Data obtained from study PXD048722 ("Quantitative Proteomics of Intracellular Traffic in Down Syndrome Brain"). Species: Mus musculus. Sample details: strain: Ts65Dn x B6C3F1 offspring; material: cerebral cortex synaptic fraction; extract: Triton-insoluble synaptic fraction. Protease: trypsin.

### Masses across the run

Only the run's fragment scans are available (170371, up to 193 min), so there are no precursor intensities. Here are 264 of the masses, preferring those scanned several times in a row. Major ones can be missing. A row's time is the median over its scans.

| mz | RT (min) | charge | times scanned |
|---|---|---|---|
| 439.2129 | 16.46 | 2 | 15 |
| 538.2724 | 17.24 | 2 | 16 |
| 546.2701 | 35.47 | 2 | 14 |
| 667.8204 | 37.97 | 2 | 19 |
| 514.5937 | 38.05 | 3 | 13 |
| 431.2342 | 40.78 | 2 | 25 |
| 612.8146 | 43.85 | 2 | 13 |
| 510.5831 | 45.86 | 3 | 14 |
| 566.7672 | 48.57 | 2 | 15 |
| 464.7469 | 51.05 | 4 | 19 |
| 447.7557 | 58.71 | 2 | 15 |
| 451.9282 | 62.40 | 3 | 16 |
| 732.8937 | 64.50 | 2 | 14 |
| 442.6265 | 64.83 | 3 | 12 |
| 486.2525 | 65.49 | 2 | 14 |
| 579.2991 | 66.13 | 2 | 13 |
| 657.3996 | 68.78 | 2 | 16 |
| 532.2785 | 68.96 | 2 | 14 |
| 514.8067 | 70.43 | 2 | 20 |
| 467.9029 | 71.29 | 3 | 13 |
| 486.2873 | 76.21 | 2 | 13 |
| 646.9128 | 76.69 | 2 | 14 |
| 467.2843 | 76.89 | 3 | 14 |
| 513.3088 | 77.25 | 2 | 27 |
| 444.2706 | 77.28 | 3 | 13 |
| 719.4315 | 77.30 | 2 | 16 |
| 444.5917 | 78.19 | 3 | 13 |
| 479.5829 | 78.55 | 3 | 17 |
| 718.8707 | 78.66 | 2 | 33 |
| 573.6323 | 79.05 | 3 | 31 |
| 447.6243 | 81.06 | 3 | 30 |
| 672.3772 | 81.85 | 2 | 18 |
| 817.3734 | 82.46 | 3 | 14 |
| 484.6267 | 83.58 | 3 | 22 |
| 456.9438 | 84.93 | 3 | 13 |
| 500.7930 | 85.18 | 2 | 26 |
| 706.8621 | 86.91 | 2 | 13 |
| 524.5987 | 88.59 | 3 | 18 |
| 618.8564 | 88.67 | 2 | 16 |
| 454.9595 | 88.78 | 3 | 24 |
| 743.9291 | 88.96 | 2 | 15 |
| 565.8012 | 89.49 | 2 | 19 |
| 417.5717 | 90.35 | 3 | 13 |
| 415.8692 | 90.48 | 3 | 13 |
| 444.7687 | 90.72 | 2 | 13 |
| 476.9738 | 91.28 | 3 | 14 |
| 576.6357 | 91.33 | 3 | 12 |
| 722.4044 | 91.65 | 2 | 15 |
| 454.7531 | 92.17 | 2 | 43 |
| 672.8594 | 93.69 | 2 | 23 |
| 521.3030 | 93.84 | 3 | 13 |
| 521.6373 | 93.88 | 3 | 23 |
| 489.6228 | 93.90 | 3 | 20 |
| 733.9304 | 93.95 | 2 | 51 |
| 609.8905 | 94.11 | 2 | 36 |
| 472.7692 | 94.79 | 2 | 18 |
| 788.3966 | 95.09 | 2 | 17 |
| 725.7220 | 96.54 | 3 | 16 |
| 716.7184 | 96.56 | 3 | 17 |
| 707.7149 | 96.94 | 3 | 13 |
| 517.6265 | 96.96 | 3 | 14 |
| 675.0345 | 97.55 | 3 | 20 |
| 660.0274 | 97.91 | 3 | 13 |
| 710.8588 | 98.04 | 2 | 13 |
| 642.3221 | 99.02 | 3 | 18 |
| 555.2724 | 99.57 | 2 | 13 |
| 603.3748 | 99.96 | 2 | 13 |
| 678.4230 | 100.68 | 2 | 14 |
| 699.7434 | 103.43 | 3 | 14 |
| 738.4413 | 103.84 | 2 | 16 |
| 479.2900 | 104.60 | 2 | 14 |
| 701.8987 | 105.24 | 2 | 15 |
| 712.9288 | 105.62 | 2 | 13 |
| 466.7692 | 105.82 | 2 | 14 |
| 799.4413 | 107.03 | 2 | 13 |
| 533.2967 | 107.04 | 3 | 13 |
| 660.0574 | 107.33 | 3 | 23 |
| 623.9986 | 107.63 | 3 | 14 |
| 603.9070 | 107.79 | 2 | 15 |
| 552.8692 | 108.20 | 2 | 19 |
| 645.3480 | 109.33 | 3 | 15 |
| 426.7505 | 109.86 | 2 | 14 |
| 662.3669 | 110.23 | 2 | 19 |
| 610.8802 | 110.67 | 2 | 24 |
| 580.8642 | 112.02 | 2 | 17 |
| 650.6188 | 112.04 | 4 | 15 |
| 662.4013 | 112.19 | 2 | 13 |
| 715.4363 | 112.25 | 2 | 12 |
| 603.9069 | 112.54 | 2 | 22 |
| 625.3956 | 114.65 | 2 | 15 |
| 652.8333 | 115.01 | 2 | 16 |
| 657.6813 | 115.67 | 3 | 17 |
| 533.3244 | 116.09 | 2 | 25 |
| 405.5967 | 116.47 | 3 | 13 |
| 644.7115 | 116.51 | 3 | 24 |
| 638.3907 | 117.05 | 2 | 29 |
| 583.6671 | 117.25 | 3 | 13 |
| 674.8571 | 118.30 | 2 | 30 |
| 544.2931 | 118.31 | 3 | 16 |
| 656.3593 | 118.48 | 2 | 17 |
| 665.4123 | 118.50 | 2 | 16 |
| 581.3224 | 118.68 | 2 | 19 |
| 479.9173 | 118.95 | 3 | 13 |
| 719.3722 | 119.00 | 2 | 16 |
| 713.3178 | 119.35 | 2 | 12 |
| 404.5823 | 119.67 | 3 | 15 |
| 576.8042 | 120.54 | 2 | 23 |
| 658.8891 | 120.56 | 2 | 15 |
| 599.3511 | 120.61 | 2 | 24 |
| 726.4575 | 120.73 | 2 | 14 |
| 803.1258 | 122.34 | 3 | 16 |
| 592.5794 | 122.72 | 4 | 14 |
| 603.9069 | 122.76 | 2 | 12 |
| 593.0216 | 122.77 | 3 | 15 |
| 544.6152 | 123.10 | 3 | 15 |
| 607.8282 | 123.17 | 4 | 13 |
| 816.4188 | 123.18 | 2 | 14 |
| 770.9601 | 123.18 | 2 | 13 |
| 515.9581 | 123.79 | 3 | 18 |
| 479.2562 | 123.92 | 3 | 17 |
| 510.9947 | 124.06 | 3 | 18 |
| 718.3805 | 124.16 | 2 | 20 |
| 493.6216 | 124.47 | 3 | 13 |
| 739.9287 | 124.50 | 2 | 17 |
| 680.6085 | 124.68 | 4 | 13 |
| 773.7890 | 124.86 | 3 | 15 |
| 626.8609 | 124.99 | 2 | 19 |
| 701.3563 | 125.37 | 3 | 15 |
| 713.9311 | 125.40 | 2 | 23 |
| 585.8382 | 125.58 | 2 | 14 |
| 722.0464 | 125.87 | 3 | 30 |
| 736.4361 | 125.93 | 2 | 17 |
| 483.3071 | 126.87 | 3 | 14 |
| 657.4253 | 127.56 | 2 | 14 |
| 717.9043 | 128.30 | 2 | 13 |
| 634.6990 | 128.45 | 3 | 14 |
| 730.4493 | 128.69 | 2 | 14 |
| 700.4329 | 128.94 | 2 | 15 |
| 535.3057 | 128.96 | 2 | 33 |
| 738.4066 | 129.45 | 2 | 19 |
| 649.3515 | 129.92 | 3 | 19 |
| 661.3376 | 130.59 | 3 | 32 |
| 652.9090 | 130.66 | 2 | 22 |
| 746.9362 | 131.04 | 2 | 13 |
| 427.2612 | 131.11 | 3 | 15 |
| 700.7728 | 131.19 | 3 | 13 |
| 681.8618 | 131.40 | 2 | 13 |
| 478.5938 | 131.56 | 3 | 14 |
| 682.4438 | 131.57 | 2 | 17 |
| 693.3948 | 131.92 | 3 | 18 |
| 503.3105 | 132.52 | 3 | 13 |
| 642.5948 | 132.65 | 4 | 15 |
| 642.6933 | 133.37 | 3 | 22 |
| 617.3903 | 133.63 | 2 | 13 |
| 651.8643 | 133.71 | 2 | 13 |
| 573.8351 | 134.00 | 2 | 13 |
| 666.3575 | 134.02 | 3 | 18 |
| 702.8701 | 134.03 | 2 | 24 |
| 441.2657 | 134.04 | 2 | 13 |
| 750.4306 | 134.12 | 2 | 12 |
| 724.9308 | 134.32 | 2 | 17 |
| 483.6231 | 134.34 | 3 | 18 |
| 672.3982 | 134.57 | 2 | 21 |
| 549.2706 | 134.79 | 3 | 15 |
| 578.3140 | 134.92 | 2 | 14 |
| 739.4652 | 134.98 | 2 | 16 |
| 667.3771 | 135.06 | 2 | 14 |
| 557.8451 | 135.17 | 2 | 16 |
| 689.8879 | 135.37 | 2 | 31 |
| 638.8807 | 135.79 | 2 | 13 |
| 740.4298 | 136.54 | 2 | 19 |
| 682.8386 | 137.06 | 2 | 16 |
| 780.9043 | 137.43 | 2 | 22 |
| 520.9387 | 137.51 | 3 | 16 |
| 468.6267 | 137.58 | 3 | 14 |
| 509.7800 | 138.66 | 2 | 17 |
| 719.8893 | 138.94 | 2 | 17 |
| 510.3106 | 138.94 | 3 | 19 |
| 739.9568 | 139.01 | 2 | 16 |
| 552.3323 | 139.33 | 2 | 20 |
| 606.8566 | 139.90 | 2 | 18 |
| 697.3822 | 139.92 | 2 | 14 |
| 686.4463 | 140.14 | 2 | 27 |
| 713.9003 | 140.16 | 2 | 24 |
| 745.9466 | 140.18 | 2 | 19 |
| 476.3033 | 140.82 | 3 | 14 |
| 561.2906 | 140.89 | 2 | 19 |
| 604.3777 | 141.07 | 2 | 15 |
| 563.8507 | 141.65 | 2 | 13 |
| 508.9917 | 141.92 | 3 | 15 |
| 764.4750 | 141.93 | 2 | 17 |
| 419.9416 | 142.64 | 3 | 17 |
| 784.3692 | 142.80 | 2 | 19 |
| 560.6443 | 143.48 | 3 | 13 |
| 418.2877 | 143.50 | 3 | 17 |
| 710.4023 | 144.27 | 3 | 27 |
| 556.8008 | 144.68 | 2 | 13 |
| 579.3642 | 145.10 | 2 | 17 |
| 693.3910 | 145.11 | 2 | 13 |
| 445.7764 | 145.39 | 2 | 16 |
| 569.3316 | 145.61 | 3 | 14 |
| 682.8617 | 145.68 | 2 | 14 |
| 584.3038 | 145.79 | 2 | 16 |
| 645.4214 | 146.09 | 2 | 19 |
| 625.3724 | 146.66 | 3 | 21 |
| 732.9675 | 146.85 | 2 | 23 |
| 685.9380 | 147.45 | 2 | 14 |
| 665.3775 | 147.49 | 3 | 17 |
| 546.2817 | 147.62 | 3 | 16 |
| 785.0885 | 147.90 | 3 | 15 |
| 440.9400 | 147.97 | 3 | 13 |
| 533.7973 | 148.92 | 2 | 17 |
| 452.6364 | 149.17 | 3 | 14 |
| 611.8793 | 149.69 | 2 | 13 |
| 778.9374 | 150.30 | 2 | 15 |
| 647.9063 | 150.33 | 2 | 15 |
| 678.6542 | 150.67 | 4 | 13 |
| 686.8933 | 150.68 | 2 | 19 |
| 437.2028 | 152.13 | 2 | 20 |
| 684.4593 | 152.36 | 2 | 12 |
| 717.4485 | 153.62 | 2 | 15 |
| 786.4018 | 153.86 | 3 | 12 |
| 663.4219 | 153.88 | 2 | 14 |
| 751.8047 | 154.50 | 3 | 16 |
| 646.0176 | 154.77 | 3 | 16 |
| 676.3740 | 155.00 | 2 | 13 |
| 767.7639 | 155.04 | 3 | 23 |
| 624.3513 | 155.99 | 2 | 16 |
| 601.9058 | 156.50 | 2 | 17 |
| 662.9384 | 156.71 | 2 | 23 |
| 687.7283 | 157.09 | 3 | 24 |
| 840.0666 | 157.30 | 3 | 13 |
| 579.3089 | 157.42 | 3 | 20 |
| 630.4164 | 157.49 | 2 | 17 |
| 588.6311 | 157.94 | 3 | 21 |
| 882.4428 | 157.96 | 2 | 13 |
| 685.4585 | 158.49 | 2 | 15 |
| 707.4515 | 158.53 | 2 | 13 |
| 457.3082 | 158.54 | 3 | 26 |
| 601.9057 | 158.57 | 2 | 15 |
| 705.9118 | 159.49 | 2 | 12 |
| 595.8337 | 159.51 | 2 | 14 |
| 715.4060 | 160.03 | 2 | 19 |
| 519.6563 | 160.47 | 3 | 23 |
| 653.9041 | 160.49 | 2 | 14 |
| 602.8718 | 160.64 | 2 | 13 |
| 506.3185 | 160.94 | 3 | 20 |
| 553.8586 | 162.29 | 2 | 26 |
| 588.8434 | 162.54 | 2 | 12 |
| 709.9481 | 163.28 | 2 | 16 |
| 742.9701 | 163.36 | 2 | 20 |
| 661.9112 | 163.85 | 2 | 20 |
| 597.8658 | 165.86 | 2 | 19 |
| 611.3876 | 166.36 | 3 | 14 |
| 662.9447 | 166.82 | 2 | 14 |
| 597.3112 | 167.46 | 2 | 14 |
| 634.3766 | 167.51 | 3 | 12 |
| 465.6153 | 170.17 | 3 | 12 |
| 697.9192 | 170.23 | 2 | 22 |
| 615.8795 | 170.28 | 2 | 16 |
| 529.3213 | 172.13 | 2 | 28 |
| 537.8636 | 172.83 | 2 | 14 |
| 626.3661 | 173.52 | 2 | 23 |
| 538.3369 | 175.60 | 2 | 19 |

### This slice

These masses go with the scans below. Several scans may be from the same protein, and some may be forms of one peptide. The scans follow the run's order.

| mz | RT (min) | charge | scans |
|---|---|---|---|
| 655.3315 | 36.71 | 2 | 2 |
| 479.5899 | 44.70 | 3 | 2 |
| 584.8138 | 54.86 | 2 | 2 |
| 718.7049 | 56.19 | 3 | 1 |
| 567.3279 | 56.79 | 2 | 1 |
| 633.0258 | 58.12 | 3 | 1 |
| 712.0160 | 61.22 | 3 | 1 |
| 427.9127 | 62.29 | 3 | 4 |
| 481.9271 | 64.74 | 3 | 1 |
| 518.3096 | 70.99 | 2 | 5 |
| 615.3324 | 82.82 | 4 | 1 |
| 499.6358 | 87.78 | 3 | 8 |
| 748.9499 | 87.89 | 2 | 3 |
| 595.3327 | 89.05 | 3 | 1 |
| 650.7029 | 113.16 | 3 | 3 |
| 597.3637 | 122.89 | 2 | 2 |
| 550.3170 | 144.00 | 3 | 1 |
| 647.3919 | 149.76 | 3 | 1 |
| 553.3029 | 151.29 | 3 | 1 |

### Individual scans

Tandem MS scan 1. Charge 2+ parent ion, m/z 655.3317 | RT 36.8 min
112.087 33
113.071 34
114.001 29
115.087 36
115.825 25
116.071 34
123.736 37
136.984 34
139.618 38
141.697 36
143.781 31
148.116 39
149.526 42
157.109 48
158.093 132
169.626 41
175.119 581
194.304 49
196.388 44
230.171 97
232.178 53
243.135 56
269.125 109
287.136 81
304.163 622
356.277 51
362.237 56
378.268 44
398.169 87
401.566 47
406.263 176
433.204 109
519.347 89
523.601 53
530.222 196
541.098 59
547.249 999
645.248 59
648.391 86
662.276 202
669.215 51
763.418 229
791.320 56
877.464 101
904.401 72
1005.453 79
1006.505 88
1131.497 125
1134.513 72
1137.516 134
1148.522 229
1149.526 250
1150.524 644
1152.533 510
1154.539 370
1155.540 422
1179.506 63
Peptide candidates:
  [+304.2071]-TLEDNEER (almost certain)
Fragment assignments: y4 547.249 | y2 304.163 | y1 175.119 | b4 763.418 | y5 662.276 | y4-NH3 530.222 | b1 406.263 | y1-NH3 158.093 | y3 433.204 | b5 877.464 | b2 519.347 | b6 1006.505 | b3 648.391 | y2-NH3 287.136 | y7 904.401 | y5-NH3 645.248 | int. LE 243.135 | y6 791.320 | y1-H2O 157.109 | a1 378.268 | imm(R-NH3) 112.087

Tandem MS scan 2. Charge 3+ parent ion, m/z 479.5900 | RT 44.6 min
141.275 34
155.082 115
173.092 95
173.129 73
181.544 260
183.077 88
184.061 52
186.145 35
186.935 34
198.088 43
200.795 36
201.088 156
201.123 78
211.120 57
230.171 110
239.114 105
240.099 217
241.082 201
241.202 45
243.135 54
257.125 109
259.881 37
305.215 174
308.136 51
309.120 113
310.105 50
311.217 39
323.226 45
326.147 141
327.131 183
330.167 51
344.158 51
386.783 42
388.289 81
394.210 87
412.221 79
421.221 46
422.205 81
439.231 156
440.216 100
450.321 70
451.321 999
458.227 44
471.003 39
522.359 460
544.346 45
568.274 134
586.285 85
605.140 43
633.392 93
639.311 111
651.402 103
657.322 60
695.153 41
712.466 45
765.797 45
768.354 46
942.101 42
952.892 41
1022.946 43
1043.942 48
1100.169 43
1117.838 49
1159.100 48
Peptide candidates:
  QQSLEAEEAK[+304.2071] (almost certain)
Fragment assignments: y1 451.321 | y2 522.359 | b2-NH3 240.099 | b3-NH3 327.131 | tag ion 305.215 | int. EA 201.088 | b4-H2O 439.231 | b3-H2O 326.147 | b5-H2O 568.274 | b6-H2O 639.311 | b2 257.125 | b2-H2O 239.114 | y3 651.402 | b4-NH3 440.216 | int. EA-CO 173.092 | y3-H2O 633.392 | int. EA-H2O 183.077 | b5 586.285 | int. SL 201.123 | int. SL-CO 173.129 | b6 657.322 | int. LE 243.135 | int. SLE 330.167 | b3 344.158 | b7-H2O 768.354 | int. QSLE 458.227

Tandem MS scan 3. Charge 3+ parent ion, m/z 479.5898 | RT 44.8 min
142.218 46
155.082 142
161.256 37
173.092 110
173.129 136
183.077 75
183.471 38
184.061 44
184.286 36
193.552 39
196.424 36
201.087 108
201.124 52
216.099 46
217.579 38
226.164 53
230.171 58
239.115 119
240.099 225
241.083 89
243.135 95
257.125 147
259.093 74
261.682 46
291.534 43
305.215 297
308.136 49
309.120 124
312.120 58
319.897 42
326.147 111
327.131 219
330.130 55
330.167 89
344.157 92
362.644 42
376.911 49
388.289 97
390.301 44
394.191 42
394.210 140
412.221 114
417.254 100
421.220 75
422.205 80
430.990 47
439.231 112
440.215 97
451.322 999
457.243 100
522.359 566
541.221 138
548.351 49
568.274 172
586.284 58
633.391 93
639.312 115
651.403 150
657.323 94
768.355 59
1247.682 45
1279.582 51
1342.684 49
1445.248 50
The same precursor as scan 2 and at about the same time. Recurring here: scan 2's b2, b3, b5, b6, y1, y2 and y3.
Peptide candidates:
  QQSLEAEEAK[+304.2071] (almost certain)
Fragment assignments: y1 451.322 | y2 522.359 | tag ion 305.215 | b2-NH3 240.099 | b3-NH3 327.131 | b5-H2O 568.274 | y3 651.403 | b2 257.125 | int. SL-CO 173.129 | b2-H2O 239.115 | b6-H2O 639.312 | b4-H2O 439.231 | b3-H2O 326.147 | int. EA-CO 173.092 | int. EA 201.087 | b4 457.243 | b4-NH3 440.215 | int. LE 243.135 | b6 657.323 | y3-H2O 633.391 | b3 344.157 | int. EE-H2O 241.083 | int. SLE 330.167 | int. EA-H2O 183.077 | int. EE 259.093 | b7-H2O 768.355 | b5 586.284 | int. EAE-H2O 312.120 | int. EAE 330.130 | y1(2+) 226.164 | int. SL 201.124 | int. QS 216.099 | y2(2+) 261.682

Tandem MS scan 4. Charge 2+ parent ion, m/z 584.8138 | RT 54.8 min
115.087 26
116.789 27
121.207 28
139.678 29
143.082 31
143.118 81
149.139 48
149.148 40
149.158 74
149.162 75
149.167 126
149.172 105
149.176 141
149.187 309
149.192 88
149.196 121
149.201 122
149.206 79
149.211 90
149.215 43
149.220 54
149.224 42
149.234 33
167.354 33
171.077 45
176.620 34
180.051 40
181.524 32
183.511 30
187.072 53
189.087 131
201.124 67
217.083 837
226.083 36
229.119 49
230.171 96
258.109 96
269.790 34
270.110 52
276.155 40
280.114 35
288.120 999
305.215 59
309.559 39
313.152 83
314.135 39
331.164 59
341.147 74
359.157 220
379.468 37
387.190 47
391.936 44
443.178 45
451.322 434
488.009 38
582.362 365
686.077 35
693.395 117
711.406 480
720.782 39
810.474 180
Peptide candidates:
  TDAAVEMK[+304.2071] (almost certain)
Fragment assignments: b3 288.120 | b2 217.083 | y3 711.406 | y1 451.322 | y2 582.362 | b4 359.157 | y4 810.474 | a2 189.087 | y3-H2O 693.395 | int. DAA 258.109 | b4-H2O 341.147 | int. VE-CO 201.124 | tag ion 305.215 | a4 331.164 | int. DA 187.072 | b3-H2O 270.110 | int. VE 229.119 | int. AA 143.082 | int. AA-CO 115.087

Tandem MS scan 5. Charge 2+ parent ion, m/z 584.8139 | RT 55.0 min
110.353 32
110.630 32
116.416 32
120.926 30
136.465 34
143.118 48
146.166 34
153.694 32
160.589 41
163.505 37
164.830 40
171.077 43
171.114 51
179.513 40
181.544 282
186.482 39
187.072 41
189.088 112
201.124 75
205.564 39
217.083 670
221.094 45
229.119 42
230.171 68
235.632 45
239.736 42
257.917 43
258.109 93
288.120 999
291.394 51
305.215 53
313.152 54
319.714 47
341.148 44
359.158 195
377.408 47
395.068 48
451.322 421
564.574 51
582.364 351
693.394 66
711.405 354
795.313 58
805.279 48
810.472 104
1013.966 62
The same precursor as scan 4 and at about the same time. Shared peaks include scan 4's b2, b3, b4, y1, y2, y3 and y4.
Peptide candidates:
  TDAAVEMK[+304.2071] (almost certain)
Fragment assignments: b3 288.120 | b2 217.083 | y1 451.322 | y3 711.405 | y2 582.364 | b4 359.158 | a2 189.088 | y4 810.472 | int. DAA 258.109 | int. VE-CO 201.124 | y3-H2O 693.394 | tag ion 305.215 | int. AV 171.114 | int. AV-CO 143.118 | b4-H2O 341.148 | int. VE 229.119 | int. DA 187.072

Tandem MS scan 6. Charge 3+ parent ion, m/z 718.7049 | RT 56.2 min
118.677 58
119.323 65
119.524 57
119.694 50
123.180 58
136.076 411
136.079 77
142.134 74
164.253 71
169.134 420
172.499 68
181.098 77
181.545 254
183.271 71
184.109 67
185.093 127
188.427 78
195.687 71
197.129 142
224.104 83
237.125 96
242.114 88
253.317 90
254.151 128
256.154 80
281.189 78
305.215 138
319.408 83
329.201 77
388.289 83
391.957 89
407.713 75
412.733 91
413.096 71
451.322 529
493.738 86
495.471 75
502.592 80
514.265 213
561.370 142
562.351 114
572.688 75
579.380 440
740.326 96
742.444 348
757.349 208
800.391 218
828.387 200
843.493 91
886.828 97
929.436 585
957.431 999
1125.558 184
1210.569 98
Peptide candidates:
  LREDENAEPVGTTYQK[+304.2071] (almost certain)
Fragment assignments: b8 957.431 | a8 929.436 | y1 451.322 | y2 579.380 | int. PV-CO 169.134 | imm(Y) 136.076 | y3 742.444 | a7 800.391 | b4 514.265 | b6 757.349 | b7 828.387 | int. PV 197.129 | y2-H2O 561.370 | tag ion 305.215 | int. PVG 254.151 | y2-NH3 562.351 | b11 1210.569 | b6-NH3 740.326 | y4 843.493

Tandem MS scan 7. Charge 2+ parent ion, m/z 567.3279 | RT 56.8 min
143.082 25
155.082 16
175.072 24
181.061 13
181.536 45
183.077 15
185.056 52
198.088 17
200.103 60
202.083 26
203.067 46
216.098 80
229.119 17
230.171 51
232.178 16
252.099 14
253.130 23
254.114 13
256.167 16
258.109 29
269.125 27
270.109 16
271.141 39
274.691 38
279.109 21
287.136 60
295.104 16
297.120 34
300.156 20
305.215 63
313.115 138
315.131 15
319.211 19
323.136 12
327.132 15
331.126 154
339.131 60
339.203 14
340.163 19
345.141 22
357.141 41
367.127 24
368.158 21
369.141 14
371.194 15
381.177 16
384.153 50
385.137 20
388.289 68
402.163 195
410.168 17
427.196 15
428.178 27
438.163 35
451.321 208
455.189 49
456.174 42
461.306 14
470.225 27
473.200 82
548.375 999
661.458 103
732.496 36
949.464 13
Peptide candidates:
  DSQAALPK[+304.2071] (almost certain)
Fragment assignments: y2 548.375 | y1 451.321 | b4 402.163 | b3 331.126 | b3-H2O 313.115 | y3 661.458 | b5 473.200 | int. SQ 216.098 | tag ion 305.215 | int. QA 200.103 | int. SQA 287.136 | b2-H2O 185.056 | b4-H2O 384.153 | b5-H2O 455.189 | b2 203.067 | b5-NH3 456.174 | int. QAA 271.141 | y4 732.496 | int. SQA-H2O 269.125 | int. AA 143.082 | a2 175.072 | b4-NH3 385.137 | int. SQ-H2O 198.088 | int. AAL 256.167

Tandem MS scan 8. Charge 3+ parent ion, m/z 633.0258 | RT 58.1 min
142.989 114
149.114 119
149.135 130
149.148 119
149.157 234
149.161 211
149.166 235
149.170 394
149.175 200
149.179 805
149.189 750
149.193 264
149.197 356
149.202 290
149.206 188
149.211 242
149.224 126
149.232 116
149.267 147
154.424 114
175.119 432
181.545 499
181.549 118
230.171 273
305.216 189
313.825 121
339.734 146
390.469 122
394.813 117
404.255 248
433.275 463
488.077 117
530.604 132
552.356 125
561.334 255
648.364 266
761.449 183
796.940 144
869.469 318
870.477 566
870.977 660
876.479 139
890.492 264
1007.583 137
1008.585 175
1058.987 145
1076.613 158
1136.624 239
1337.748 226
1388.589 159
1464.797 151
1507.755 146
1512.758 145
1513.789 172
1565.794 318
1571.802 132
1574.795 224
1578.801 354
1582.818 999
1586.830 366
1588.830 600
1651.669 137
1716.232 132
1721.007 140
Peptide candidates:
  [+304.2071]-QQSLEAEEAK[+304.2071]R (almost certain)
Fragment assignments: b1 433.275 | y1 175.119 | b3 648.364 | b5 890.492 | b2 561.334 | y4(2+) 404.255 | y7 1136.624 | tag ion 305.216 | b4 761.449 | y10 1464.797 | y3(2+) 339.734 | y6 1007.583

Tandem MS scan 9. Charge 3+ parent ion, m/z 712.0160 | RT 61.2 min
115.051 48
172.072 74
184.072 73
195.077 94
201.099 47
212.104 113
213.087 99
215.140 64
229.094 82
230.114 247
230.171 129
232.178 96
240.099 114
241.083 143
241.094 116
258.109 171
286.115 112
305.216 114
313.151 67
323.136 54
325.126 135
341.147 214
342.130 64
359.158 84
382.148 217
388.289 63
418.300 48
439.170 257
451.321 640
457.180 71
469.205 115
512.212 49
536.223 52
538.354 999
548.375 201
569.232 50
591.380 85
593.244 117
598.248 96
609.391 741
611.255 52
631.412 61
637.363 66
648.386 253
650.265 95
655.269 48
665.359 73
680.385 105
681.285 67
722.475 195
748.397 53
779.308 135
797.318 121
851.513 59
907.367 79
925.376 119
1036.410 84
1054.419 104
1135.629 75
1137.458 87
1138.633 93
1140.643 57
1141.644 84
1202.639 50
Peptide candidates:
  GGGGGGGGPGGEQETQELASK[+304.2071] (almost certain)
Fragment assignments: y2 538.354 | y3 609.391 | y1 451.321 | b8-H2O 439.170 | int. TQ 230.114 | b7-H2O 382.148 | int. PGGE 341.147 | y4 722.475 | int. EQ 258.109 | b6-H2O 325.126 | b12-H2O 779.308 | b12 797.318 | b13 925.376 | b10-H2O 593.244 | int. PGGEQ 469.205 | int. EQ-H2O 240.099 | tag ion 305.216 | int. GGP 212.104 | b5 286.115 | b14 1054.419 | int. PGGEQE 598.248 | b11-H2O 650.265 | b15-H2O 1137.458 | y3-H2O 591.380 | int. QET 359.158 | b14-H2O 1036.410 | b4 229.094 | b13-H2O 907.367 | b3 172.072 | b8 457.180 | y5 851.513 | b9-H2O 536.223 | b10 611.255 | b2 115.051 | a4 201.099

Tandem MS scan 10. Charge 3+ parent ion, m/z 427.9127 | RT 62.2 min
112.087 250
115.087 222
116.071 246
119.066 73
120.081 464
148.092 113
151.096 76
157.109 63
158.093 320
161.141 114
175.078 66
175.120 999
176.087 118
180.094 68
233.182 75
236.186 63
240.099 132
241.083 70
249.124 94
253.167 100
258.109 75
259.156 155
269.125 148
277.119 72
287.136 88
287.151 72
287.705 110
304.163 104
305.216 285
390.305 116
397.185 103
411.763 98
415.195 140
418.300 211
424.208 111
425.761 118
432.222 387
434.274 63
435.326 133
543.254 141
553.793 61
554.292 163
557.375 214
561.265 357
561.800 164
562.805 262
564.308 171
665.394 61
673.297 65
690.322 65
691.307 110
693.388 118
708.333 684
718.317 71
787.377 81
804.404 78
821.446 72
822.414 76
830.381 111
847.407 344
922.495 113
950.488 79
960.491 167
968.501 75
Peptide candidates:
  [+304.2071]-LRFEQER (almost certain)
Fragment assignments: y1 175.120 | y5 708.333 | imm(F) 120.081 | y3 432.222 | y4 561.265 | y6-NH3 847.407 | y1-NH3 158.093 | tag ion 305.216 | imm(R-NH3) 112.087 | b2-NH3 557.375 | b1 418.300 | y4-H2O 543.254 | y3-NH3 415.195 | int. EQ-H2O 240.099 | b4(2+) 425.761 | a1 390.305 | y6-NH3(2+) 424.208 | b2(2+) 287.705 | y5-NH3 691.307 | y2 304.163 | int. FE-CO 249.124 | y2-NH3 287.136 | int. EQ 258.109 | int. FE 277.119 | y5-H2O 690.322 | y1-H2O 157.109

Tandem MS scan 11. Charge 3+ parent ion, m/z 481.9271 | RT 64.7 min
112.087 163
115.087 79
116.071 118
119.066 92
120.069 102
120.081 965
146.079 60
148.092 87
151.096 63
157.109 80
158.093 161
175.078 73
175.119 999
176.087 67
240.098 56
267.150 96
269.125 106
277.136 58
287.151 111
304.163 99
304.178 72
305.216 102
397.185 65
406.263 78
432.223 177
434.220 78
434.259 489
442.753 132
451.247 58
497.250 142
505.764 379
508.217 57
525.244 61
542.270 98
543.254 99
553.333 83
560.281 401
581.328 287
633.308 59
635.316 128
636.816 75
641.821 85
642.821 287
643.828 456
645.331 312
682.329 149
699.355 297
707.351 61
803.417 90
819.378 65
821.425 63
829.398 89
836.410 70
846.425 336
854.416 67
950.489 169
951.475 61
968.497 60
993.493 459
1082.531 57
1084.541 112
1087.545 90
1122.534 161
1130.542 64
Peptide candidates:
  [+304.2071]-EFFRQQER (almost certain)
Fragment assignments: y1 175.119 | imm(F) 120.081 | b1 434.259 | y7-NH3 993.493 | y4 560.281 | y7(2+) 505.764 | y6-NH3 846.425 | y5-NH3 699.355 | b2 581.328 | y3 432.223 | imm(R-NH3) 112.087 | y1-NH3 158.093 | y7-NH3(2+) 497.250 | b4(2+) 442.753 | tag ion 305.216 | y2 304.163 | y4-NH3 543.254 | y4-H2O 542.270 | a2 553.333 | y1-H2O 157.109 | a1 406.263 | int. FR 304.178 | int. FFR 451.247

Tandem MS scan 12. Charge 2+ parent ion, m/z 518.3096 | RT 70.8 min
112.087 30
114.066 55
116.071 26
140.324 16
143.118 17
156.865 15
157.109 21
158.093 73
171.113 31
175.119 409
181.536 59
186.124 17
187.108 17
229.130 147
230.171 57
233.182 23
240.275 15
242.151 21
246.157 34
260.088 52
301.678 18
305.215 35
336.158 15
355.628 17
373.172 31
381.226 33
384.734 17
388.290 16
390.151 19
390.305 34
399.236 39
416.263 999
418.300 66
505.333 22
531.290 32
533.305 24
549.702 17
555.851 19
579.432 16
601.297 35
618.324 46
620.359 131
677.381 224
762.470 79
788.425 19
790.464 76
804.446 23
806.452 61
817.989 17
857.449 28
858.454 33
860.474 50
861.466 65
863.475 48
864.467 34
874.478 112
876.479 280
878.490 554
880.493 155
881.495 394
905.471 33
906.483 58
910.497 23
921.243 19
Peptide candidates:
  [+304.2071]-LSN[+0.9840]GLAR (almost certain)
Fragment assignments: y4 416.263 | y1 175.119 | b4 677.381 | y2-NH3 229.130 | b3 620.359 | a5 762.470 | b5 790.464 | y1-NH3 158.093 | b1 418.300 | int. SN[+0.9840]G 260.088 | y6 618.324 | y4-NH3 399.236 | tag ion 305.215 | y6-NH3 601.297 | a1 390.305 | y2 246.157 | y5 531.290 | int. GL 171.113 | int. SN[+0.9840]GL 373.172 | imm(R-NH3) 112.087 | b2 505.333 | y1-H2O 157.109 | int. GLA 242.151 | int. GL-CO 143.118

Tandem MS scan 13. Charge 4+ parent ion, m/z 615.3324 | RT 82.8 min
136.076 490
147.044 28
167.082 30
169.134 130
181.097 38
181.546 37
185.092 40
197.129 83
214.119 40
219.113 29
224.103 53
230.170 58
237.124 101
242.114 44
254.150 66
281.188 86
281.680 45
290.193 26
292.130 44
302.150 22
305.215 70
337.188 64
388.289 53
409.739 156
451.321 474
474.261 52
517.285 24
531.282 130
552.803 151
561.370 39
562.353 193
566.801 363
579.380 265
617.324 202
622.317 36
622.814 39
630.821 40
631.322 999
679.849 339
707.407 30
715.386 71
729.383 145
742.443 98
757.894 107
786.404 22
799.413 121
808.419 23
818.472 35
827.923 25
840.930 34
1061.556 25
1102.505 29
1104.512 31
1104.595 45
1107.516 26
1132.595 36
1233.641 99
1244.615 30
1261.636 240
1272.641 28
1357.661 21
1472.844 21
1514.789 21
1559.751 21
Compared with scan 6, this peptide measures about 304.21 Da heavier. Recurring here: that scan's y1, y2 and y3. Moved by the same mass: scan 6's b4 to 818.472, b6 to 1061.556, b7 to 1132.595, b8 to 1261.636, b11 to 1514.789.
Peptide candidates:
  [+304.2071]-LREDENAEPVGTTYQK[+304.2071] (almost certain)
Fragment assignments: b8(2+) 631.322 | imm(Y) 136.076 | y1 451.321 | b7(2+) 566.801 | b9(2+) 679.849 | y2 579.380 | b8 1261.636 | y2-NH3 562.353 | b4(2+) 409.739 | b10(2+) 729.383 | b6(2+) 531.282 | int. PV-CO 169.134 | b12-H2O(2+) 799.413 | b11(2+) 757.894 | a8 1233.641 | y3 742.443 | int. PV 197.129 | tag ion 305.215 | int. PVG 254.150 | b5(2+) 474.261 | a7 1104.595 | y2-NH3(2+) 281.680 | int. YQ 292.130 | b8-NH3(2+) 622.814 | y2-H2O 561.370 | b7 1132.595 | b8-H2O(2+) 622.317 | b4 818.472 | b8-NH3 1244.615 | y2(2+) 290.193 | b6 1061.556 | b12(2+) 808.419 | b11 1514.789

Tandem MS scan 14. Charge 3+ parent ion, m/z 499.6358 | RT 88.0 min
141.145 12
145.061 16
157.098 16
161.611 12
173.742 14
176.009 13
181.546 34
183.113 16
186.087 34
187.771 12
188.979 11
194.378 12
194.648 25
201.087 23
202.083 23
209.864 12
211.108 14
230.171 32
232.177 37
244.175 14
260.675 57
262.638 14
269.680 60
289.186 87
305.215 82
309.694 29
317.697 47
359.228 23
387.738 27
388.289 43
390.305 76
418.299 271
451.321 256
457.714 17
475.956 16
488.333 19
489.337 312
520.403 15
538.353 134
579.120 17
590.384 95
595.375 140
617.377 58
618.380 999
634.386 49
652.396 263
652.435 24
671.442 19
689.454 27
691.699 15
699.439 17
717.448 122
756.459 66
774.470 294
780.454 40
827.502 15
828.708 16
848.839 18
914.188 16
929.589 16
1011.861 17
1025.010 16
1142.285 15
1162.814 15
Peptide candidates:
  [+304.2071]-IAEVGAGGSK[+304.2071] (almost certain)
Fragment assignments: b3 618.380 | b2 489.337 | b5 774.470 | b1 418.299 | y4 652.396 | y1 451.321 | y3 595.375 | y2 538.353 | b4 717.448 | a3 590.384 | y3-H2O(2+) 289.186 | tag ion 305.215 | a1 390.305 | b5-H2O 756.459 | y2(2+) 269.680 | y2-H2O(2+) 260.675 | y4-H2O 634.386 | y4-H2O(2+) 317.697 | y6 780.454 | int. GAG 186.087 | a4 689.454 | int. GGS 202.083 | int. AE 201.087 | b4-H2O 699.439 | int. VG 157.098 | int. GS 145.061 | b6-H2O 827.502

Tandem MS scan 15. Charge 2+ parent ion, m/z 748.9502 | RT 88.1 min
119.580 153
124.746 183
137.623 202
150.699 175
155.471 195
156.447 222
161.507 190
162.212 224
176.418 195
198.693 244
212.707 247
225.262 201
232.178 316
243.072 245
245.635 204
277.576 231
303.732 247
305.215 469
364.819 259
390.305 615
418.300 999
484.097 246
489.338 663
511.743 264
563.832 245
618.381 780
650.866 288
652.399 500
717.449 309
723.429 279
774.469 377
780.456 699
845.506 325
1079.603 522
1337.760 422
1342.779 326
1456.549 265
The same neutral mass as scan 14, at another charge and at about the same time. Recurring here: scan 14's b1, b2, b3, b4, b5, y4 and y6.
Peptide candidates:
  [+304.2071]-IAEVGAGGSK[+304.2071] (almost certain)
Fragment assignments: b1 418.300 | b3 618.381 | y6 780.456 | b2 489.338 | a1 390.305 | y9 1079.603 | y4 652.399 | tag ion 305.215 | b5 774.469 | b6 845.506 | b4 717.449 | y5 723.429

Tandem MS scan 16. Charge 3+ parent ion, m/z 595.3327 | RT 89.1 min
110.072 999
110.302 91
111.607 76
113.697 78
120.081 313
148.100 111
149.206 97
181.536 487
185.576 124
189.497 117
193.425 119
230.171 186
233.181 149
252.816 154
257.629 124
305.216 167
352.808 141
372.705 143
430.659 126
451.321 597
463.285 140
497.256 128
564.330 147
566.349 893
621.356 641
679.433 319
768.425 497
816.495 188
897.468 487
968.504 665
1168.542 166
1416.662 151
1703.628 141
Peptide candidates:
  [+304.2071]-GTTGFEAHIDK[+304.2071] (almost certain)
Fragment assignments: imm(H) 110.072 | y2 566.349 | b7 968.504 | b4 621.356 | y1 451.321 | b5 768.425 | b6 897.468 | y3 679.433 | imm(F) 120.081 | y4 816.495 | tag ion 305.216 | b3 564.330 | b2 463.285

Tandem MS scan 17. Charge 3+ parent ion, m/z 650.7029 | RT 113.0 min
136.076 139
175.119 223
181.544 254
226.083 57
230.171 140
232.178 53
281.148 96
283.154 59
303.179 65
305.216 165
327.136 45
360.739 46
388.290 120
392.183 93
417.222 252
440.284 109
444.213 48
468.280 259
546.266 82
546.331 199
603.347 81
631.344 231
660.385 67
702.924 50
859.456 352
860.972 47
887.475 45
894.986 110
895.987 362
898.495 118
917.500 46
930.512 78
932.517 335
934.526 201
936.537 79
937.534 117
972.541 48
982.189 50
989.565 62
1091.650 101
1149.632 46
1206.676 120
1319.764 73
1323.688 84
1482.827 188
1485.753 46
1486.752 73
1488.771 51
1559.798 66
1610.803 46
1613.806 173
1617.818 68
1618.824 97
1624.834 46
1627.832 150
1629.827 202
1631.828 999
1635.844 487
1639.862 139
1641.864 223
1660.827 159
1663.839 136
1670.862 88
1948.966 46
Peptide candidates:
  [+304.2071]-YYLDLK[+304.2071]ENQR (almost certain)
Fragment assignments: b4 859.456 | b1 468.280 | y3 417.222 | b2 631.344 | y1 175.119 | y6(2+) 546.331 | y9 1482.827 | tag ion 305.216 | imm(Y) 136.076 | y7 1206.676 | a1 440.284 | y6 1091.650 | int. YLD 392.183 | y4 546.266 | a2 603.347 | y8 1319.764 | y8(2+) 660.385 | y2 303.179 | b6(2+) 702.924 | b5 972.541

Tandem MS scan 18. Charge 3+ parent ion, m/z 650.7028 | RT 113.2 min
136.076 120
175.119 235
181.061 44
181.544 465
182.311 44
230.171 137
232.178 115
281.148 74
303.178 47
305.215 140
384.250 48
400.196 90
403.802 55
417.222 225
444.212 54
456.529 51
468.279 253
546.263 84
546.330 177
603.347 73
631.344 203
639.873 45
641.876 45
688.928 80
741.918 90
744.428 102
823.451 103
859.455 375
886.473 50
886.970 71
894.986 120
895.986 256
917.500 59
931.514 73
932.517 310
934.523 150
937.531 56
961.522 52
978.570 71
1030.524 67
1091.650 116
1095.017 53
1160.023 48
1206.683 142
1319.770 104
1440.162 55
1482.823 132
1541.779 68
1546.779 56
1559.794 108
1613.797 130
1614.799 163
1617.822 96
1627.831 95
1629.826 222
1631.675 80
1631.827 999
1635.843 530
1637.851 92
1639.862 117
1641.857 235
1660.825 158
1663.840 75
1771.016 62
Same precursor as scan 17 and at about the same time. Recurring here: scan 17's y2, y3, y4, y6, y6(2+), y7, y8 and y9.
Peptide candidates:
  [+304.2071]-YYLDLK[+304.2071]ENQR (almost certain)
Fragment assignments: b4 859.455 | b1 468.279 | y1 175.119 | y3 417.222 | b2 631.344 | y6(2+) 546.330 | y7 1206.683 | tag ion 305.215 | y9 1482.823 | imm(Y) 136.076 | y6 1091.650 | y8 1319.770 | b3 744.428 | y9(2+) 741.918 | y3-NH3 400.196 | y4 546.263 | a2 603.347 | y5 978.570 | y2 303.178

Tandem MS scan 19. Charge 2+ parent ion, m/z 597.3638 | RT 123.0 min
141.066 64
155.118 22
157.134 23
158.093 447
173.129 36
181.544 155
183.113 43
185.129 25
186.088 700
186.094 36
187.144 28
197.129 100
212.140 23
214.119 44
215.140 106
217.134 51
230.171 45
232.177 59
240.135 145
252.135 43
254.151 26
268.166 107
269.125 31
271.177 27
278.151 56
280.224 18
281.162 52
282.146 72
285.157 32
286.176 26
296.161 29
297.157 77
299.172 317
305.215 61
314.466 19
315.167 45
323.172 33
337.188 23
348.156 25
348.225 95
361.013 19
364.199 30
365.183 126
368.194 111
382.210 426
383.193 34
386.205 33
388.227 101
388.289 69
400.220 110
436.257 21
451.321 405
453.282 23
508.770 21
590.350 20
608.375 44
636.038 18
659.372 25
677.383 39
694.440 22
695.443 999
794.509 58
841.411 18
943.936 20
Peptide candidates:
  NAITVPFK[+304.2071] (highly likely)
Fragment assignments: y3 695.443 | b2 186.088 | a2 158.093 | b4-H2O 382.210 | y1 451.321 | b3 299.172 | b4 400.220 | int. AIT-H2O 268.166 | int. IT 215.140 | int. VP 197.129 | b3-NH3 282.146 | tag ion 305.215 | y4 794.509 | b3-H2O 281.162 | b4-NH3 383.193 | int. IT-CO 187.144 | a3 271.177 | int. AIT 286.176 | int. AI 185.129 | int. AI-CO 157.134

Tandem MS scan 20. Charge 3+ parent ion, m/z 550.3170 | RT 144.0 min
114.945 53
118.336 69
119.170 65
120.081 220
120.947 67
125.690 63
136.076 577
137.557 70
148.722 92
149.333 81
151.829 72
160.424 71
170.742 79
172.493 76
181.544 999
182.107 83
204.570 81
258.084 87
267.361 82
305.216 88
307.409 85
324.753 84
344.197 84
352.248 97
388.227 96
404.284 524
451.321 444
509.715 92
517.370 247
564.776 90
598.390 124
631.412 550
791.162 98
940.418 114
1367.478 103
Peptide candidates: no peptide assigned

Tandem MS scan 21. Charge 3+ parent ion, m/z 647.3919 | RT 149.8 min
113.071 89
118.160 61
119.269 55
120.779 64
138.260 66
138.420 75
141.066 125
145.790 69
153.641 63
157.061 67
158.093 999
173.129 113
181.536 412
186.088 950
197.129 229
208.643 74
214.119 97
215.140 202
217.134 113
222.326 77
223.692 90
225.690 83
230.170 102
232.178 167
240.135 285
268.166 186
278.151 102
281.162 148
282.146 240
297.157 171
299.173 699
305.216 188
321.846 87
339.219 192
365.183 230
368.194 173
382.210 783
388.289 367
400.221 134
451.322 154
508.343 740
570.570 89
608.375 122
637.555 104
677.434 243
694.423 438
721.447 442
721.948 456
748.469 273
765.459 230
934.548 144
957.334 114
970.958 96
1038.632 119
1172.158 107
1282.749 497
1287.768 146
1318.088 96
Relative to scan 19, this peptide measures about 746.44 Da heavier. The peaks in common include that scan's b2, b3, b4 and y1.
Peptide candidates:
  NAITVPFK[+304.2071]AWGK[+304.2071] (almost certain)
Fragment assignments: a2 158.093 | b2 186.088 | b4-H2O 382.210 | y2 508.343 | b3 299.173 | y7(2+) 13C 721.948 | y7(2+) 721.447 | y3 694.423 | int. PFK[+304.2071]A 748.469 | int. PFK[+304.2071] 677.434 | b3-NH3 282.146 | y4 765.459 | int. VP 197.129 | int. IT 215.140 | tag ion 305.216 | y1 451.322 | b3-H2O 281.162 | int. PFK[+304.2071]AW 934.548 | b4 400.221

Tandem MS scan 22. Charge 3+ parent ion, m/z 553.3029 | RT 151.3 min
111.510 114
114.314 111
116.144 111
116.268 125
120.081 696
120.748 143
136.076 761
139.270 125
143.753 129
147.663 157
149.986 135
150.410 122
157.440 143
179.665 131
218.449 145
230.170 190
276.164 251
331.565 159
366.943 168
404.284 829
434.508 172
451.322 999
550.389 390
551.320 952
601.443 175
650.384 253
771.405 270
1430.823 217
Peptide candidates:
  [+304.2071]-VM[+15.9949]YGFCSVK[+304.2071] (almost certain)
Fragment assignments: y1 451.322 | b2 551.320 | b1 404.284 | imm(Y) 136.076 | imm(F) 120.081 | y2 550.389 | b4 771.405 | b3-CH4SO 650.384

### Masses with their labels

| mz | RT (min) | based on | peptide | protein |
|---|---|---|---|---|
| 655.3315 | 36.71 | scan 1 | [+304.2071]-TLEDNEER | Gad2 |
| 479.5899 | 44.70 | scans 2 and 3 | QQSLEAEEAK[+304.2071] | Dbn1 |
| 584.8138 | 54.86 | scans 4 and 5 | TDAAVEMK[+304.2071] | Dbn1 |
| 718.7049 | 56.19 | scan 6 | LREDENAEPVGTTYQK[+304.2071] | Dbn1 |
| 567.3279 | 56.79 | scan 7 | DSQAALPK[+304.2071] | Dbn1 |
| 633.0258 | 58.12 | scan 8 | [+304.2071]-QQSLEAEEAK[+304.2071]R | Dbn1 |
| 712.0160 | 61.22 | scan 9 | GGGGGGGGPGGEQETQELASK[+304.2071] | Purb |
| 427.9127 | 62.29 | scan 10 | [+304.2071]-LRFEQER | Dbn1 (or a close relative) |
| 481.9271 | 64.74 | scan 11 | [+304.2071]-EFFRQQER | Dbn1 |
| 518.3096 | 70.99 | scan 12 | [+304.2071]-LSN[+0.9840]GLAR | Dbn1 |
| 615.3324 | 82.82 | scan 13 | [+304.2071]-LREDENAEPVGTTYQK[+304.2071] | Dbn1 |
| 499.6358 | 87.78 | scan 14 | [+304.2071]-IAEVGAGGSK[+304.2071] | Purb |
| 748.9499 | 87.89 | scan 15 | [+304.2071]-IAEVGAGGSK[+304.2071] | Purb |
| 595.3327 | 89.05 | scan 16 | [+304.2071]-GTTGFEAHIDK[+304.2071] | Gad2 |
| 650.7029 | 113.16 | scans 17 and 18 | [+304.2071]-YYLDLK[+304.2071]ENQR | Purb (or a close relative) |
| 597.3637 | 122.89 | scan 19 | NAITVPFK[+304.2071] | Purb |
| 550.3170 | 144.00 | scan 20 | unlabelled | - |
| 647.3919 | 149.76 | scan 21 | NAITVPFK[+304.2071]AWGK[+304.2071] | Purb |
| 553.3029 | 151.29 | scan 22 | [+304.2071]-VM[+15.9949]YGFCSVK[+304.2071] | Dbn1 |

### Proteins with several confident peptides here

- Scans 1 and 16: 2 peptides of Glutamate decarboxylase 2 (Gad2, P48320). These scans cover residues 463-473 and 515-522 of its 585 residues.
- Scans 2, 3, 4, 5, 6, 7, 8, 10, 11, 12, 13 and 22: 9 peptides of Drebrin (Dbn1, Q9QXS6). These scans cover residues 63-79, 133-139, 150-173, 204-210, 239-249 and 292-299 of its 706 residues. 1 of the peptides could also come from a close relative.
- Scans 9, 14, 15, 17, 18, 19 and 21: 5 peptides of Transcriptional regulator protein Pur-beta (Purb, O35295). These scans cover residues 29-49, 73-82, 143-152 and 268-279 of its 324 residues. 1 of the peptides could also come from a close relative.